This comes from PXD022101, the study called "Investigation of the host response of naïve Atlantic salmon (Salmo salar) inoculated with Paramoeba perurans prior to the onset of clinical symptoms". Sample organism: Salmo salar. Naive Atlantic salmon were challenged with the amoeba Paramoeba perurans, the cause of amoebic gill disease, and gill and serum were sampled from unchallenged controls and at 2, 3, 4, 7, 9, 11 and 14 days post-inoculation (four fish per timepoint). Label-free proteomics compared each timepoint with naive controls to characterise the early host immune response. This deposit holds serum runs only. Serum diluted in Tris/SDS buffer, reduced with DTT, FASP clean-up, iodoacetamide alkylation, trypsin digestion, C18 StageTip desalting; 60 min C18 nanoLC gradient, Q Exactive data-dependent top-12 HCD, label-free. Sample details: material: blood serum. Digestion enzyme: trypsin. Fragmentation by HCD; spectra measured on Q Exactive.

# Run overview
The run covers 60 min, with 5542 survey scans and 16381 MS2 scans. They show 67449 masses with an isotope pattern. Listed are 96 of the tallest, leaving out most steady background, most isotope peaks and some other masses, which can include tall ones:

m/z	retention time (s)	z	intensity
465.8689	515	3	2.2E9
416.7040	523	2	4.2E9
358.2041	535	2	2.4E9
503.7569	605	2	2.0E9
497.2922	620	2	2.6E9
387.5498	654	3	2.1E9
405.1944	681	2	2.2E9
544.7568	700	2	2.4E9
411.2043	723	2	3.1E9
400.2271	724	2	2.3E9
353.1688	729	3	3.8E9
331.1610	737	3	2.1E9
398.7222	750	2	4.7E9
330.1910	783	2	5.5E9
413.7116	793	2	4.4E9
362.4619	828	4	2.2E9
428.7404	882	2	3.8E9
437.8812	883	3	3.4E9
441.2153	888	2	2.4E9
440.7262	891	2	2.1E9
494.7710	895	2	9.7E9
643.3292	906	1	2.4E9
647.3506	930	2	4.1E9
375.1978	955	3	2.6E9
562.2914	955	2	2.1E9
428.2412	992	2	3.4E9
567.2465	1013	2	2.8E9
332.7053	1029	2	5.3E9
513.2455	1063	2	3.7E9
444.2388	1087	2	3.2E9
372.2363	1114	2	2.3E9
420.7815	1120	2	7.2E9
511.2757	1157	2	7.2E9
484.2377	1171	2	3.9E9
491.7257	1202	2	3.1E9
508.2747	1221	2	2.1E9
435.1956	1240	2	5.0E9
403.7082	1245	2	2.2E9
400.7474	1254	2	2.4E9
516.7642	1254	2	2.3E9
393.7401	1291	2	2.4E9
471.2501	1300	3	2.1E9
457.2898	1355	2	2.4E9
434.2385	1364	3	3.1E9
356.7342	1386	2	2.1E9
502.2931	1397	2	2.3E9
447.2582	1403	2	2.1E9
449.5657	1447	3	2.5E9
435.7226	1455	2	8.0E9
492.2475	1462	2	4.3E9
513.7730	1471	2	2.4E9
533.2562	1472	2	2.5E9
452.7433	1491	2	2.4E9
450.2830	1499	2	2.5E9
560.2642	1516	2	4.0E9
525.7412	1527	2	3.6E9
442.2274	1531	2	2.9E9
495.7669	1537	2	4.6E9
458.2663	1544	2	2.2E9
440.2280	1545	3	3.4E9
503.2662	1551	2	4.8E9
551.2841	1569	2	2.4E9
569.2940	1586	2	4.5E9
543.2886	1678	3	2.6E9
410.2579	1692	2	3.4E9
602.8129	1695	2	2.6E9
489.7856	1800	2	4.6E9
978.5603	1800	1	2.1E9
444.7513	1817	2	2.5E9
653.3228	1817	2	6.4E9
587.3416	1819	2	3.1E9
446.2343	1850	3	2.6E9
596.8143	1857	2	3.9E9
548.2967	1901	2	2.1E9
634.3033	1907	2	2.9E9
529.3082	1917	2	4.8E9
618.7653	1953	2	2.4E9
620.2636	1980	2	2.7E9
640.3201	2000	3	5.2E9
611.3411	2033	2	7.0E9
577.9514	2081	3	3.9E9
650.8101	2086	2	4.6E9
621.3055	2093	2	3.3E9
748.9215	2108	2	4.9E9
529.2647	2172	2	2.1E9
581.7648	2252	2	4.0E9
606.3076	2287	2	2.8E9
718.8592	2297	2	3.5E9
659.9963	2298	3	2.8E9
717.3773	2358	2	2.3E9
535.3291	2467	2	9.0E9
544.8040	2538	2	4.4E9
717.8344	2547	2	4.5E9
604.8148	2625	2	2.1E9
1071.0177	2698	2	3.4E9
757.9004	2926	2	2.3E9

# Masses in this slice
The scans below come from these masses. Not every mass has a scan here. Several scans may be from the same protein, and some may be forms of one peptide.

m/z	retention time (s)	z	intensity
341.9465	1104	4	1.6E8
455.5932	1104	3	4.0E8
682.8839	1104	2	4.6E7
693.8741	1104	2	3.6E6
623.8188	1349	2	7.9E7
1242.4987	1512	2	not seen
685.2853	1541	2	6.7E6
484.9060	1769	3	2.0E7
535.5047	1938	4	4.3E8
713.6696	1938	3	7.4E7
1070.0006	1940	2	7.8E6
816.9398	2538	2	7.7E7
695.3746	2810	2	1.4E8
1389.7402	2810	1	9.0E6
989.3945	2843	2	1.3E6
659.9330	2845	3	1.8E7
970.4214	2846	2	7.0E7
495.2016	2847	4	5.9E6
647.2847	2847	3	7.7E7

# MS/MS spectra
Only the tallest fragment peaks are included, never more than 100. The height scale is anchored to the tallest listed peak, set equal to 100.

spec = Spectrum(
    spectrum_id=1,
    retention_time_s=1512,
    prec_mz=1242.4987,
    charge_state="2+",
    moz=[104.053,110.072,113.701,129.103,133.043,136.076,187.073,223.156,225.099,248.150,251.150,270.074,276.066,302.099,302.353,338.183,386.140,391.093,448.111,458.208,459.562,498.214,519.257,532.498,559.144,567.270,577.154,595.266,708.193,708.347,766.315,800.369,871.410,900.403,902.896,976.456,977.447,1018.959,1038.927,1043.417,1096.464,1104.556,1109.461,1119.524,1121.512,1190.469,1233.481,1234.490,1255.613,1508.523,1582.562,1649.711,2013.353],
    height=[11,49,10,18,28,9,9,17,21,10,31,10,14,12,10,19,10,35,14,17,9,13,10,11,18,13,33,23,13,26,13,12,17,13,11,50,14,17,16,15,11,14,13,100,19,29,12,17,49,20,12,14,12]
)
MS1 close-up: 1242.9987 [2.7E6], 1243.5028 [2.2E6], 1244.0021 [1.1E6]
Candidates:
- C[+57.0215]DDGEMQYEDHKPIC[+57.0215]SHLYS - 90%
Peak labels: 104.053 immonium M, 110.072 immonium H, 133.043 a1, 136.076 immonium Y, 276.066 b2, 302.099 int(DGE), 338.183 int(SHL), 391.093 b3, 448.111 b4, 458.208 int(PIC[+57.0215]S), 498.214 int(IC[+57.0215]SH), 519.257 y4, 559.144 b5-H2O, 577.154 b5, 595.266 int(PIC[+57.0215]SH), 708.193 b6, 708.347 int(PIC[+57.0215]SHL), 766.315 y6, 976.456 y8, 1018.959 y16²⁺, 1038.927 y17-NH3²⁺, 1096.464 y18-NH3²⁺, 1104.556 y9, 1233.481 parent-H2O²⁺, 1508.523 b12

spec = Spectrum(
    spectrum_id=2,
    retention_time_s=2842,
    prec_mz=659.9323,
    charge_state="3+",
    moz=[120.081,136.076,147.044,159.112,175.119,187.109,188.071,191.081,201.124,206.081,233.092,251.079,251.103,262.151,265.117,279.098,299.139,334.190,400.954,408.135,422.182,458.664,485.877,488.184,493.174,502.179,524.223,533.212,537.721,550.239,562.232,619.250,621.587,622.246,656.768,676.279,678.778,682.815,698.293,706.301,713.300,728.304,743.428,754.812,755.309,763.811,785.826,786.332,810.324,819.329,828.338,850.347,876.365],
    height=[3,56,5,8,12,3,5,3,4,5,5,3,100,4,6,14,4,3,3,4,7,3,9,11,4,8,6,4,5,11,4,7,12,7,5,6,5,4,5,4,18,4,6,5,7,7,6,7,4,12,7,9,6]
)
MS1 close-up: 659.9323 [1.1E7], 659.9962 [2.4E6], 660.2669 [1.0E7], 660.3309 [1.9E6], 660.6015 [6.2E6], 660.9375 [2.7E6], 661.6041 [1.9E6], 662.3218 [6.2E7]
Candidates:
- DYEDVITEVYYQC[+57.0215]SR and a calcium ion in place of two protons (+37.947 Da), position not fixed by the fragments - 90%
Peak labels: 136.076 immonium Y, 175.119 y1, 251.103 a2, 262.151 y2, 279.098 b2, 408.135 b3, 422.182 y3, 524.223 y12³⁺, 533.212 y4-NH3, 550.239 y4, 621.587 y14³⁺, 678.778 y10²⁺, 713.300 y5, 728.304 y11²⁺, 785.826 y12²⁺, 786.332 y12²⁺ M+1, 850.347 y13²⁺, 876.365 y6

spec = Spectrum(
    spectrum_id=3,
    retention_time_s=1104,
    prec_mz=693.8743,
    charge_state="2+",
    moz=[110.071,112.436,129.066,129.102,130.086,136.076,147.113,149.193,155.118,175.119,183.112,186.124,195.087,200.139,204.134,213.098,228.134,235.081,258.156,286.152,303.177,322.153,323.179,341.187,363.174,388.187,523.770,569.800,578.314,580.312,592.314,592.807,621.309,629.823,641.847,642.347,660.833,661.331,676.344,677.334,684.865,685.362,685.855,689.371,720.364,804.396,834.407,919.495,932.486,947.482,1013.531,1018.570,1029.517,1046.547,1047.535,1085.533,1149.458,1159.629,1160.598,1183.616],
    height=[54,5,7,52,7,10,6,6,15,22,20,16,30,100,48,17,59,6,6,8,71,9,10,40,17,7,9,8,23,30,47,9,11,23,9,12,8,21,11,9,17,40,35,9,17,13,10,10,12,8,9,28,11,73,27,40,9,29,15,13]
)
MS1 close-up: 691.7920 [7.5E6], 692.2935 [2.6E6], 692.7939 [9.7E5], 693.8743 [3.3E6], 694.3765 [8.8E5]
Candidates:
- NLLNKDNIVHGK with a sodium ion in place of a proton (+21.982 Da); the site is not settled - 90%
Peak labels: 110.071 immonium H, 129.102 y1-H2O, 130.086 y1-NH3, 147.113 y1, 186.124 y2-H2O, 195.087 int(HG), 200.139 a2, 204.134 y2, 228.134 b2, 323.179 y3-H2O, 341.187 y3, 523.770 y9²⁺, 580.312 y10²⁺, 592.314 b10²⁺, 684.865 parent-H2O²⁺, 685.362 parent-NH3²⁺, 720.364 b6, 804.396 y7, 834.407 b7, 919.495 a8, 932.486 y8, 947.482 b8, 1018.570 a9, 1029.517 b9-NH3, 1046.547 b9, 1159.629 y10, 1183.616 b10

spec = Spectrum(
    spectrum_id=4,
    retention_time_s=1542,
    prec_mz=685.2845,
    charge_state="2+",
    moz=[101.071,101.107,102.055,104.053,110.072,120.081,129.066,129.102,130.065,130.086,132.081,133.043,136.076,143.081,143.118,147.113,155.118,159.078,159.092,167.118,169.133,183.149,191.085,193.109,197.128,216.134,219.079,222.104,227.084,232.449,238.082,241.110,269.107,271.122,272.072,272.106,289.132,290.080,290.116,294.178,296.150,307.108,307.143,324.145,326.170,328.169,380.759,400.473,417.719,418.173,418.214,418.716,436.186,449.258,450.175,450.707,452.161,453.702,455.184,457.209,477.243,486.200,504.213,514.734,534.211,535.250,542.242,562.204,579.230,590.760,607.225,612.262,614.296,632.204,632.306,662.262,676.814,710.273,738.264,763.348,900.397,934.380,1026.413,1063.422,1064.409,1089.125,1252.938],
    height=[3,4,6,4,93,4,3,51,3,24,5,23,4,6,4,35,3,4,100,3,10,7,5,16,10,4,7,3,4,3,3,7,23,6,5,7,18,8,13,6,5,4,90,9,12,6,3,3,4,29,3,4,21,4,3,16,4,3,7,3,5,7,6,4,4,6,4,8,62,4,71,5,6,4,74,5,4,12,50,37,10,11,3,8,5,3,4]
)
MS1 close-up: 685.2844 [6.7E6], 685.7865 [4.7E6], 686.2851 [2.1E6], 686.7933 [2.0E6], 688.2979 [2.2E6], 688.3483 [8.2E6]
Candidates:
- N[-17.0265]GEWHMPVEC[+57.0215]K - 70%
Peak labels: 101.107 immonium K, 102.055 immonium E, 104.053 immonium M, 110.072 immonium H, 129.102 y1-H2O, 130.086 y1-NH3, 133.043 immonium C(cam), 147.113 y1, 159.092 immonium W, 169.133 int(PV-CO), 197.128 int(PV), 241.110 int(HM-CO), 269.107 int(HM), 272.072 int(EC[+57.0215]-H2O), 289.132 y2-H2O, 290.080 int(EC[+57.0215]), 290.116 y2-NH3, 296.150 int(WH-CO), 307.143 y2, 324.145 int(WH), 326.170 int(PVE), 328.169 int(MPV), 418.173 y3-H2O, 436.186 y3, 450.707 y7²⁺, 452.161 b4-H2O, 455.184 int(WHM), 457.209 int(MPVE), 486.200 int(PVEC[+57.0215]), 535.250 y4, 579.230 a5, 607.225 b5, 614.296 y5-H2O, 632.306 y5, 710.273 a6, 738.264 b6, 763.348 y6, 900.397 y7, 934.380 b8, 1063.422 b9

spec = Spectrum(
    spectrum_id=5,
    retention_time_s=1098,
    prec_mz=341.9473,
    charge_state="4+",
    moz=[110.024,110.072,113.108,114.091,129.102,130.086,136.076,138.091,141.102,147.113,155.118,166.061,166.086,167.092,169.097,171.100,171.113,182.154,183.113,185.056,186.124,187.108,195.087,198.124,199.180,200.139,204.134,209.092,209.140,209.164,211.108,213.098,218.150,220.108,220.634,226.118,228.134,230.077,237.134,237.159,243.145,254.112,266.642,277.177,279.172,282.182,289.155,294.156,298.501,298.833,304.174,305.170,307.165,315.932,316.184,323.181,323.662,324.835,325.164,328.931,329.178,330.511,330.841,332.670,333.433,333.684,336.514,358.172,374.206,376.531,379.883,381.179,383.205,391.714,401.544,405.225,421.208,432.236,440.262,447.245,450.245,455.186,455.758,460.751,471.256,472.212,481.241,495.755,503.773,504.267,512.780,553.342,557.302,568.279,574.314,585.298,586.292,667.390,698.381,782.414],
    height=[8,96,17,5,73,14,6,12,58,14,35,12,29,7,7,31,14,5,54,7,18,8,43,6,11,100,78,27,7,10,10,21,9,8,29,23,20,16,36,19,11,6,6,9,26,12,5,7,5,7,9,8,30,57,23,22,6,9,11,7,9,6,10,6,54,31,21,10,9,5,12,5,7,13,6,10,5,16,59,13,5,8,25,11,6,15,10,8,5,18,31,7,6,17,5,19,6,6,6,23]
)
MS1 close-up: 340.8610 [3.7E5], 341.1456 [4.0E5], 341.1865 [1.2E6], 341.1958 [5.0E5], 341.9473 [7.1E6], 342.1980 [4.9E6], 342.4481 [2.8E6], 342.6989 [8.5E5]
Compared with scan 3, this peptide measures about 21.97 Da lighter. Recurring here: that scan's b2, y1 and y2. Shifted by that mass, divided by the ion's charge: scan 3's b6 to 698.381, y7 to 782.414, y9²⁺ to 512.780.
Candidates:
- NLLNKDNIVHGK - 99%
Peak labels: 110.072 immonium H, 129.102 y1-H2O, 130.086 y1-NH3, 147.113 y1, 171.100 y3²⁺, 186.124 y2-H2O, 187.108 y2-NH3, 200.139 a2, 204.134 y2, 211.108 b2-NH3, 220.634 y4²⁺, 228.134 b2, 277.177 y5²⁺, 294.156 int(VHG), 304.174 y8³⁺, 323.181 y3-H2O, 358.172 int(NKD), 379.883 y10³⁺, 391.714 y7²⁺, 440.262 y4, 447.245 y8-NH3²⁺, 455.758 y8²⁺, 471.256 int(LNKD), 472.212 int(NKDN), 503.773 y9-H2O²⁺, 504.267 y9-NH3²⁺, 512.780 y9²⁺, 553.342 y5, 667.390 y6, 698.381 b6, 782.414 y7

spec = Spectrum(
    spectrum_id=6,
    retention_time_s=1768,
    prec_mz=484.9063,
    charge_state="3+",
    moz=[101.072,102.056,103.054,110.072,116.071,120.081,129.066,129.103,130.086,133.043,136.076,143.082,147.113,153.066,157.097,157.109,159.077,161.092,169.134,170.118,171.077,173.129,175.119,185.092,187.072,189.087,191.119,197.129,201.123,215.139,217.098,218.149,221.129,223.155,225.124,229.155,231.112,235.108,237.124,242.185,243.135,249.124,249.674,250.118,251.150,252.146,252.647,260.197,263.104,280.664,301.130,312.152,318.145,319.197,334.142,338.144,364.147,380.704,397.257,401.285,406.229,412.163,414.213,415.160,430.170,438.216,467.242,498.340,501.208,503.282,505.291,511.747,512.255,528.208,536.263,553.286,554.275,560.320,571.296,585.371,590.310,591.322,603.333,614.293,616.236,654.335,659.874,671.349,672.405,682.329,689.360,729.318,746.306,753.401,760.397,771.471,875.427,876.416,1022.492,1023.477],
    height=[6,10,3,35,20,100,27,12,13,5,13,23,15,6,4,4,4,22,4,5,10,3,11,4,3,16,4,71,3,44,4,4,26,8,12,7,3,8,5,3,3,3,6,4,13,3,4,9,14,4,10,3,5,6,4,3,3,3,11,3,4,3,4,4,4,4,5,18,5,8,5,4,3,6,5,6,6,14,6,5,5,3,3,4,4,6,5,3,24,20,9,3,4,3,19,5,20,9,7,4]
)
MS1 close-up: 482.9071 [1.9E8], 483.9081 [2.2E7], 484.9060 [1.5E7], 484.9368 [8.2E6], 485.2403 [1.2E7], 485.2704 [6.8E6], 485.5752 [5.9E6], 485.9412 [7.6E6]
Candidates:
- EISTFDAEYHLK - 99%
Peak labels: 102.056 a1, 110.072 immonium H, 120.081 immonium F, 129.103 y1-H2O, 130.086 y1-NH3, 136.076 immonium Y, 147.113 y1, 215.139 a2, 225.124 b2-H2O, 242.185 y2-H2O, 243.135 b2, 260.197 y2, 280.664 y4²⁺, 312.152 b3-H2O, 334.142 int(FDA), 364.147 int(TFD), 380.704 y6²⁺, 397.257 y3, 412.163 int(EYH-H2O), 414.213 int(YHL), 430.170 int(EYH), 438.216 y7²⁺, 501.208 int(AEYH), 511.747 y8²⁺, 560.320 y4, 671.349 y5-H2O, 689.360 y5, 760.397 y6, 875.427 y7, 1022.492 y8

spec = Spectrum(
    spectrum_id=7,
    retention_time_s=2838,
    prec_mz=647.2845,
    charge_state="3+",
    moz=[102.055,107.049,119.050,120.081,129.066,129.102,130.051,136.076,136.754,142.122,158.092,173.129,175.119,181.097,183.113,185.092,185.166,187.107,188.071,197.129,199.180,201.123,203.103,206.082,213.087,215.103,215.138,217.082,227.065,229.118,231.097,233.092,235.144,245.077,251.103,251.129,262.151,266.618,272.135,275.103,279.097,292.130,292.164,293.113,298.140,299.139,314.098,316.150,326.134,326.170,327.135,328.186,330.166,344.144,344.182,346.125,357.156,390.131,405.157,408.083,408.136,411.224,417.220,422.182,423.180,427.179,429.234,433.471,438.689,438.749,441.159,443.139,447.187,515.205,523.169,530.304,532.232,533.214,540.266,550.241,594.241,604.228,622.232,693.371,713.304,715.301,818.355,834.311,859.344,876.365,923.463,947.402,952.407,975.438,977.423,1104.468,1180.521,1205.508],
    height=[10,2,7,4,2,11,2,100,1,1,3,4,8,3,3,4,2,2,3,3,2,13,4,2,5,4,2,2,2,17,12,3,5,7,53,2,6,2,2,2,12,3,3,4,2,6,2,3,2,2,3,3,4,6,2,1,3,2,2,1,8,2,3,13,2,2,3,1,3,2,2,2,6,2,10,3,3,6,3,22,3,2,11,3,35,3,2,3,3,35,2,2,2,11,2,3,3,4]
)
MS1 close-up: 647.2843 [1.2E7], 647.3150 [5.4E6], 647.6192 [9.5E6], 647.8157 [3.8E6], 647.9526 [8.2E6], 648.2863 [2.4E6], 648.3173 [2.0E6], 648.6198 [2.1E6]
Compared with scan 2, the neutral mass is about 37.94 Da lighter. Shared peaks include scan 2's b2, b3, y1, y2, y3, y4, y5 and y6.
Candidates:
- DYEDVITEVYYQC[+57.0215]SR - 99%
Peak labels: 102.055 immonium E, 136.076 immonium Y, 158.092 y1-NH3, 175.119 y1, 187.107 int(DV-CO), 197.129 int(IT-H2O), 201.123 int(EV-CO), 203.103 int(TE-CO), 213.087 int(TE-H2O), 215.103 int(DV), 215.138 int(IT), 217.082 int(ED-CO), 227.065 int(ED-H2O), 229.118 int(EV), 231.097 int(TE), 245.077 int(ED), 251.103 a2, 262.151 y2, 266.618 y4-H2O²⁺, 275.103 int(YE-H2O), 279.097 b2, 292.130 int(YQ), 293.113 int(YE), 299.139 int(YY-CO), 326.134 int(EDV-H2O), 326.170 int(ITE-H2O), 327.135 int(YY), 328.186 int(DVI), 330.166 int(TEV), 344.144 int(EDV), 344.182 int(ITE), 357.156 y5²⁺, 390.131 b3-H2O, 405.157 y3-NH3, 408.136 b3, 422.182 y3, 429.234 int(DVIT), 438.689 y6²⁺, 523.169 b4, 532.232 y4-H2O, 533.214 y4-NH3, 550.241 y4, 594.241 a5, 604.228 b5-H2O, 622.232 b5, 713.304 y5, 818.355 b7-H2O, 859.344 y6-NH3, 876.365 y6, 947.402 b8-H2O, 975.438 y7, 1104.468 y8, 1205.508 y9

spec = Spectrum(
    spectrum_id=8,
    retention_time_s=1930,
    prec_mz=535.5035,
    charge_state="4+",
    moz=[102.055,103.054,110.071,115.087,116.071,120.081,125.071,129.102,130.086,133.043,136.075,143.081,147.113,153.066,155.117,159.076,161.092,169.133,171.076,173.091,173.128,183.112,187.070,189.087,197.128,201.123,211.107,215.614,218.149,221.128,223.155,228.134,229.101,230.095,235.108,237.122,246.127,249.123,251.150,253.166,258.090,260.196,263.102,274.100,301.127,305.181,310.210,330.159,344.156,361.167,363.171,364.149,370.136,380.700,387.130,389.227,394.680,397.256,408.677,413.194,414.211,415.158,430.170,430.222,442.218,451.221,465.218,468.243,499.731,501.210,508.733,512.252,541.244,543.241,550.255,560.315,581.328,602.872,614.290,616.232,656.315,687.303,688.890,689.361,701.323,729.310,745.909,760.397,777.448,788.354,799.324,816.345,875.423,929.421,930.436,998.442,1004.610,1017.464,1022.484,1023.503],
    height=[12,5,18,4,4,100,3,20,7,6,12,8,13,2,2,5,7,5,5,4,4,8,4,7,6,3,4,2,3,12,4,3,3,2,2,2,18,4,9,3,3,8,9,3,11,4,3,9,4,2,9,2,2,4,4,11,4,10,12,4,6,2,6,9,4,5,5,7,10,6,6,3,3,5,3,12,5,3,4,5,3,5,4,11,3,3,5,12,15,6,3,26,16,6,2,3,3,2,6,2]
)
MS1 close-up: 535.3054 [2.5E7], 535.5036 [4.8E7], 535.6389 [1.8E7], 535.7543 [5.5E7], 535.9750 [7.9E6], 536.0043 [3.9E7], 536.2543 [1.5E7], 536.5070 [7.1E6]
Against scan 6, the neutral mass is about 686.29 Da heavier. The peaks in common include that scan's y2, y3, y4, y5, y6, y6²⁺, y7 and y8. Moved by the same mass: that scan's b2 to 929.421 (b7 here).
Candidates:
- C[+57.0215]LRPC[+57.0215]EISTFDAEYHLK - 99%
Peak labels: 102.055 immonium E, 110.071 immonium H, 120.081 immonium F, 129.102 y1-H2O, 130.086 y1-NH3, 133.043 a1, 136.075 immonium Y, 147.113 y1, 159.076 int(DA-CO), 161.092 int(ST-CO), 171.076 int(ST-H2O), 173.128 int(IS-CO), 183.112 int(IS-H2O), 187.070 int(DA), 189.087 int(ST), 201.123 int(IS), 215.614 b3²⁺, 221.128 int(TF-CO), 223.155 int(HL-CO), 230.095 int(PC[+57.0215]-CO), 235.108 int(FD-CO), 246.127 a2, 249.123 int(TF), 251.150 int(HL), 258.090 int(PC[+57.0215]), 260.196 y2, 263.102 int(FD), 301.127 int(YH), 344.156 b5²⁺, 364.149 int(TFD), 380.700 y6²⁺, 387.130 int(PC[+57.0215]E), 397.256 y3, 408.677 b6²⁺, 413.194 b3-NH3, 414.211 int(YHL), 430.170 int(EYH), 430.222 b3, 465.218 b7²⁺, 499.731 b8-H2O²⁺, 501.210 int(AEYH), 508.733 b8²⁺, 550.255 b9-H2O²⁺, 560.315 y4, 687.303 b5, 689.361 y5, 760.397 y6, 788.354 a6, 799.324 b6-NH3, 816.345 b6, 875.423 y7, 929.421 b7, 998.442 b8-H2O, 1022.484 y8
Further peaks fit a co-eluting peptide: LNGDTVKVPVLYSAK, charge 3, m/z 535.30; its peaks: 218.149 y2, 228.134 b2, 305.181 y3, 468.243 y4, 581.328 y5, 777.448 y7, 1004.610 y9

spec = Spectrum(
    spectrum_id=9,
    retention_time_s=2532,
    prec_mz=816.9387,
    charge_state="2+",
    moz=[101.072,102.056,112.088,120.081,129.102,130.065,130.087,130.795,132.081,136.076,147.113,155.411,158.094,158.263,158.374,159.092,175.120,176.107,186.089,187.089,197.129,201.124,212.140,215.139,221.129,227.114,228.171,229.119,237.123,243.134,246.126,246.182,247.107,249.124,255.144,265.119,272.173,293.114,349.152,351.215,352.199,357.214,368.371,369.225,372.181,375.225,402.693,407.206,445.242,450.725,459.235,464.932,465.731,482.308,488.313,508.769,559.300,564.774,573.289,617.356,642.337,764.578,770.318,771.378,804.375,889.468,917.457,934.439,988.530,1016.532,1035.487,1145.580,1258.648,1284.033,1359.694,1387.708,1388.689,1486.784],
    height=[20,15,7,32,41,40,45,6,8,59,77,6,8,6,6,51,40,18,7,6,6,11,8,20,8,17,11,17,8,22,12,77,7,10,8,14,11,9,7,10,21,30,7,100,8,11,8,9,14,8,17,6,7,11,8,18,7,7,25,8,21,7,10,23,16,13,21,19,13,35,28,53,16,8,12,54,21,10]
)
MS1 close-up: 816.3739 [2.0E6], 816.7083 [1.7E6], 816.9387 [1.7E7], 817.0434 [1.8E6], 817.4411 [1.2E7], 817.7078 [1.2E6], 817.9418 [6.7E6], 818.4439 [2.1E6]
Candidates:
- SRYPWNIVEIEVK - 99%
Peak labels: 102.056 immonium E, 112.088 immonium R-NH3, 129.102 y1-H2O, 130.087 y1-NH3, 136.076 immonium Y, 147.113 y1, 159.092 immonium W, 201.124 int(VE-CO), 215.139 int(EI-CO), 227.114 b2-NH3, 228.171 y2-H2O, 229.119 int(VE), 243.134 int(EI), 246.182 y2, 357.214 y3-H2O, 375.225 y3, 402.693 b6²⁺, 407.206 b3, 450.725 b7-NH3²⁺, 459.235 b7²⁺, 488.313 y4, 508.769 b8²⁺, 564.774 b9-NH3²⁺, 573.289 b9²⁺, 617.356 y5, 804.375 b6, 889.468 a7, 917.457 b7, 1016.532 b8, 1145.580 b9, 1258.648 b10, 1387.708 b11, 1486.784 b12

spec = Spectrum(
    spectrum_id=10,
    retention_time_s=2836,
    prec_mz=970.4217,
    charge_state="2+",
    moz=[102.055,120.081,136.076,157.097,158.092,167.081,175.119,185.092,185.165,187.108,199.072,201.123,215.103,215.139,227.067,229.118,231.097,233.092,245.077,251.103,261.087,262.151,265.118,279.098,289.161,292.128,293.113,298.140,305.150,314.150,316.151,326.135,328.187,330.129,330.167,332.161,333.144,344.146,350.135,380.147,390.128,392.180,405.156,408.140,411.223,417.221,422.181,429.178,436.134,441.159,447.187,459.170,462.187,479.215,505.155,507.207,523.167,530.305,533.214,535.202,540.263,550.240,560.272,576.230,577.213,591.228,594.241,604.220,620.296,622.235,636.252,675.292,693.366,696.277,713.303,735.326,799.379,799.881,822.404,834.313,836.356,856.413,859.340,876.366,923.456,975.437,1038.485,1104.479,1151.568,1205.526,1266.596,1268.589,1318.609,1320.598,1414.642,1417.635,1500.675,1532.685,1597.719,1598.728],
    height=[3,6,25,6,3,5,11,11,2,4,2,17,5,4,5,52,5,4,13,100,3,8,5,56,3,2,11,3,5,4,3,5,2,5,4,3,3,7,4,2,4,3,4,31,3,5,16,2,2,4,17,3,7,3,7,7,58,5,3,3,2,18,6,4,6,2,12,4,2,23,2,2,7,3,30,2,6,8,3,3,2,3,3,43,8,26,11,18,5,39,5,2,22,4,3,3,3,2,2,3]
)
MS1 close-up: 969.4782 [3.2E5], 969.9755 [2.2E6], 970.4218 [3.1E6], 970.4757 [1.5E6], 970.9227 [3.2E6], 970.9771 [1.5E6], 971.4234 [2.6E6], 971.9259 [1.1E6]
Same neutral mass as scan 7, in a different charge state and at about the same time. Recurring here: scan 7's y2, y3, y4, y5, y6, y7, y8 and y9.
Candidates:
- DYEDVITEVYYQC[+57.0215]SR - 99%
Peak labels: 102.055 immonium E, 136.076 immonium Y, 158.092 y1-NH3, 175.119 y1, 187.108 int(DV-CO), 215.103 int(DV), 215.139 int(IT), 227.067 int(ED-H2O), 231.097 int(TE), 245.077 int(ED), 251.103 a2, 261.087 b2-H2O, 262.151 y2, 265.118 int(YE-CO), 279.098 b2, 292.128 int(YQ), 293.113 int(YE), 326.135 int(EDV-H2O), 328.187 int(DVI), 330.167 int(TEV), 344.146 int(EDV), 380.147 a3, 390.128 b3-H2O, 392.180 int(EVY), 405.156 y3-NH3, 408.140 b3, 422.181 y3, 479.215 y7-H2O²⁺, 505.155 b4-H2O, 507.207 int(YEDV), 523.167 b4, 533.214 y4-NH3, 550.240 y4, 594.241 a5, 604.220 b5-H2O, 622.235 b5, 696.277 y5-NH3, 713.303 y5, 735.326 b6, 859.340 y6-NH3, 876.366 y6, 975.437 y7, 1104.479 y8, 1205.526 y9, 1318.609 y10
Further peaks fit a co-eluting peptide: VEIPSFDIDTEYLQNR, charge 2, m/z 969.97; its peaks: 229.118 b2, 289.161 y2, 417.221 y3, 530.305 y4, 693.366 y5, 822.404 y6, 923.456 y7, 1038.485 y8, 1151.568 y9, 1266.596 y10

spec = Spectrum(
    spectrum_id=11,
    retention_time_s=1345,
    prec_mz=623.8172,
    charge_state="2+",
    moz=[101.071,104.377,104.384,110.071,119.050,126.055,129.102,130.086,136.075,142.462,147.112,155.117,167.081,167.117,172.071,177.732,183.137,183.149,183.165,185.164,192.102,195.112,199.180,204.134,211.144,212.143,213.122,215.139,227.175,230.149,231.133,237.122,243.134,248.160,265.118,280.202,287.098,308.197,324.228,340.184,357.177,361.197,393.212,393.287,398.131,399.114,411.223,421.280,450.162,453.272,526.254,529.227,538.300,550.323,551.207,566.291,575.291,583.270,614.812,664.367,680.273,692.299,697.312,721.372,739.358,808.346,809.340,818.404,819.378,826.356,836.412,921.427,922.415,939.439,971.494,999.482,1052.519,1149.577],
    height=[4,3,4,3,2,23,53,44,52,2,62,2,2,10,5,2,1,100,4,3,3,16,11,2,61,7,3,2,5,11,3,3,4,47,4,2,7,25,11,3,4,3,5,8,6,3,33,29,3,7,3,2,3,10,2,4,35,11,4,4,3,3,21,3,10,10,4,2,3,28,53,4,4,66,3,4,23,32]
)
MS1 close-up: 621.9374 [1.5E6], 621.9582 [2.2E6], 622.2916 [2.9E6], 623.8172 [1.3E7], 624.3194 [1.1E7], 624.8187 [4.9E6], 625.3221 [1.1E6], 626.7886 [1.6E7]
Candidates:
- PPIIENGDYTK - 99%
Peak labels: 129.102 y1-H2O, 130.086 y1-NH3, 136.075 immonium Y, 147.112 y1, 167.117 a2, 172.071 int(NG), 183.149 int(PI-CO), 195.112 b2, 199.180 int(II-CO), 211.144 int(PI), 215.139 int(IE-CO), 227.175 int(II), 230.149 y2-H2O, 231.133 y2-NH3, 237.122 int(YT-CO), 243.134 int(IE), 248.160 y2, 265.118 int(YT), 280.202 a3, 287.098 int(NGD), 308.197 b3, 324.228 int(PII), 357.177 int(IEN), 393.212 y3-H2O, 393.287 a4, 411.223 y3, 421.280 b4, 450.162 int(NGDY), 453.272 int(PIIE), 526.254 y4, 550.323 b5, 566.291 y10-H2O²⁺, 575.291 y10²⁺, 583.270 y5, 614.812 parent-H2O²⁺, 664.367 b6, 697.312 y6, 808.346 y7-H2O, 818.404 b8-H2O, 819.378 b8-NH3, 826.356 y7, 836.412 b8, 921.427 y8-H2O, 922.415 y8-NH3, 939.439 y8, 999.482 b9, 1052.519 y9, 1149.577 y10

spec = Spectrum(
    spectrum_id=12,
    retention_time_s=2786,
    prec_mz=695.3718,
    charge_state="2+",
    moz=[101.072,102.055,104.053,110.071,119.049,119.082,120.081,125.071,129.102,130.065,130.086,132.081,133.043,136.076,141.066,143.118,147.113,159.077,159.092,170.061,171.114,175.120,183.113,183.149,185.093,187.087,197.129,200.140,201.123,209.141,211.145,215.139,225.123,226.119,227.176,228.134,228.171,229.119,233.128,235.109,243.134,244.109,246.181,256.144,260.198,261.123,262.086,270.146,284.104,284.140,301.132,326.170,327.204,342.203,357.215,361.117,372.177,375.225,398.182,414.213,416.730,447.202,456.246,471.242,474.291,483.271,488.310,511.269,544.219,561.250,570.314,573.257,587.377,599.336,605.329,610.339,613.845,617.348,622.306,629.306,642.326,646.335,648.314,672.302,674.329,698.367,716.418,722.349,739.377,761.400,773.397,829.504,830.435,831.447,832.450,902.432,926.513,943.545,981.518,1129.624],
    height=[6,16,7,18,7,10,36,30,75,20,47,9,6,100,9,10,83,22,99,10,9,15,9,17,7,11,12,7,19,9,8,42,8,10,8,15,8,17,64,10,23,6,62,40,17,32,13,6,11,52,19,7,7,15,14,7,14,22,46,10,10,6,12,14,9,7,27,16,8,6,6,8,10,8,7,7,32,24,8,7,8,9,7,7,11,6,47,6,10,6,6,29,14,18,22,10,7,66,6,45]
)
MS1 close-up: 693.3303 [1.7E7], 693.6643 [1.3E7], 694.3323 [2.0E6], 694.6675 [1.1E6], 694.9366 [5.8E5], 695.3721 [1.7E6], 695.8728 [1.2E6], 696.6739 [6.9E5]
Against scan 9, the neutral mass is about 243.13 Da lighter. Shared peaks include that scan's y1, y2, y3, y4 and y5. Shifted by that mass: scan 9's b6 to 561.250 (b4 here), b7 to 674.329 (b5 here), b8 to 773.397 (b6 here), b9 to 902.432 (b7 here).
Candidates:
- YPWNIVEIEVK - 99%
Peak labels: 102.055 immonium E, 129.102 y1-H2O, 130.086 y1-NH3, 136.076 immonium Y, 147.113 y1, 159.092 immonium W, 200.140 int(NI-CO), 201.123 int(VE-CO), 215.139 int(EI-CO), 225.123 int(EI-H2O), 228.134 int(NI), 228.171 y2-H2O, 229.119 int(VE), 233.128 a2, 243.134 int(EI), 246.181 y2, 256.144 int(PW-CO), 261.123 b2, 284.140 int(PW), 301.132 int(WN), 327.204 int(NIV), 342.203 int(IVE), 357.215 y3-H2O, 372.177 int(EIE), 375.225 y3, 398.182 int(PWN), 414.213 int(WNI), 447.202 b3, 456.246 int(NIVE), 471.242 int(VEIE), 488.310 y4, 511.269 int(PWNI), 544.219 b4-NH3, 561.250 b4, 599.336 y5-H2O, 605.329 y10-NH3²⁺, 613.845 y10²⁺, 617.348 y5, 646.335 a5, 674.329 b5, 716.418 y6, 739.377 int(PWNIVE), 773.397 b6, 829.504 y7, 902.432 b7, 926.513 y8-NH3, 943.545 y8, 1129.624 y9

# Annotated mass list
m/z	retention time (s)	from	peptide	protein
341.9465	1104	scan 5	NLLNKDNIVHGK	Complement factor H (A0ABM3CBC1)
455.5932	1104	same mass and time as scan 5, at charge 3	NLLNKDNIVHGK	Complement factor H (A0ABM3CBC1)
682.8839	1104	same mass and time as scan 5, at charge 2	NLLNKDNIVHGK	Complement factor H (A0ABM3CBC1)
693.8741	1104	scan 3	NLLNKDNIVHGK, carrying a sodium ion in place of a proton (+21.982 Da) at an undetermined site	Complement factor H (A0ABM3CBC1)
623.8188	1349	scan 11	PPIIENGDYTK	Complement factor H (A0ABM3CBC1)
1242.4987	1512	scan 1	C[+57.0215]DDGEMQYEDHKPIC[+57.0215]SHLYS	Complement factor H (A0ABM3CBC1)
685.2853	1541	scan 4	N[-17.0265]GEWHMPVEC[+57.0215]K (uncertain)	Complement factor H (A0ABM3CBC1), if the peptide is right
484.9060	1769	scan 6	EISTFDAEYHLK	Complement factor H (A0ABM3CBC1)
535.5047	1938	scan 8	C[+57.0215]LRPC[+57.0215]EISTFDAEYHLK	Complement factor H (A0ABM3CBC1)
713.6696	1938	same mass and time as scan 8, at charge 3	C[+57.0215]LRPC[+57.0215]EISTFDAEYHLK	Complement factor H (A0ABM3CBC1)
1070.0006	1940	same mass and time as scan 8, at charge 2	C[+57.0215]LRPC[+57.0215]EISTFDAEYHLK	Complement factor H (A0ABM3CBC1)
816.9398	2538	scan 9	SRYPWNIVEIEVK	Complement factor H (A0ABM3CBC1)
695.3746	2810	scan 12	YPWNIVEIEVK	Complement factor H (A0ABM3CBC1)
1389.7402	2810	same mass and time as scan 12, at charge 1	YPWNIVEIEVK	Complement factor H (A0ABM3CBC1)
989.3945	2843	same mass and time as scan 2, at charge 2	DYEDVITEVYYQC[+57.0215]SR plus a calcium ion in place of two protons (+37.947 Da), site not determined	Complement factor H (A0ABM3CBC1)
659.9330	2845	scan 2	DYEDVITEVYYQC[+57.0215]SR with a calcium ion in place of two protons (+37.947 Da) (unlocalised)	Complement factor H (A0ABM3CBC1)
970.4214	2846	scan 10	DYEDVITEVYYQC[+57.0215]SR	Complement factor H (A0ABM3CBC1)
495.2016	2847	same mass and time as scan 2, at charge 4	DYEDVITEVYYQC[+57.0215]SR + a calcium ion in place of two protons (+37.947 Da) (site open)	Complement factor H (A0ABM3CBC1)
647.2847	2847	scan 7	DYEDVITEVYYQC[+57.0215]SR	Complement factor H (A0ABM3CBC1)

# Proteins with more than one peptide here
- Scans 1, 2, 3, 5, 6, 7, 8, 9, 10, 11 and 12: 8 peptides of Complement factor H (LOC106595673, A0ABM3CBC1). These scans cover residues 700-710, 714-728, 751-779 and 793-825 of its 825 residues. Scan 4 may belong here too.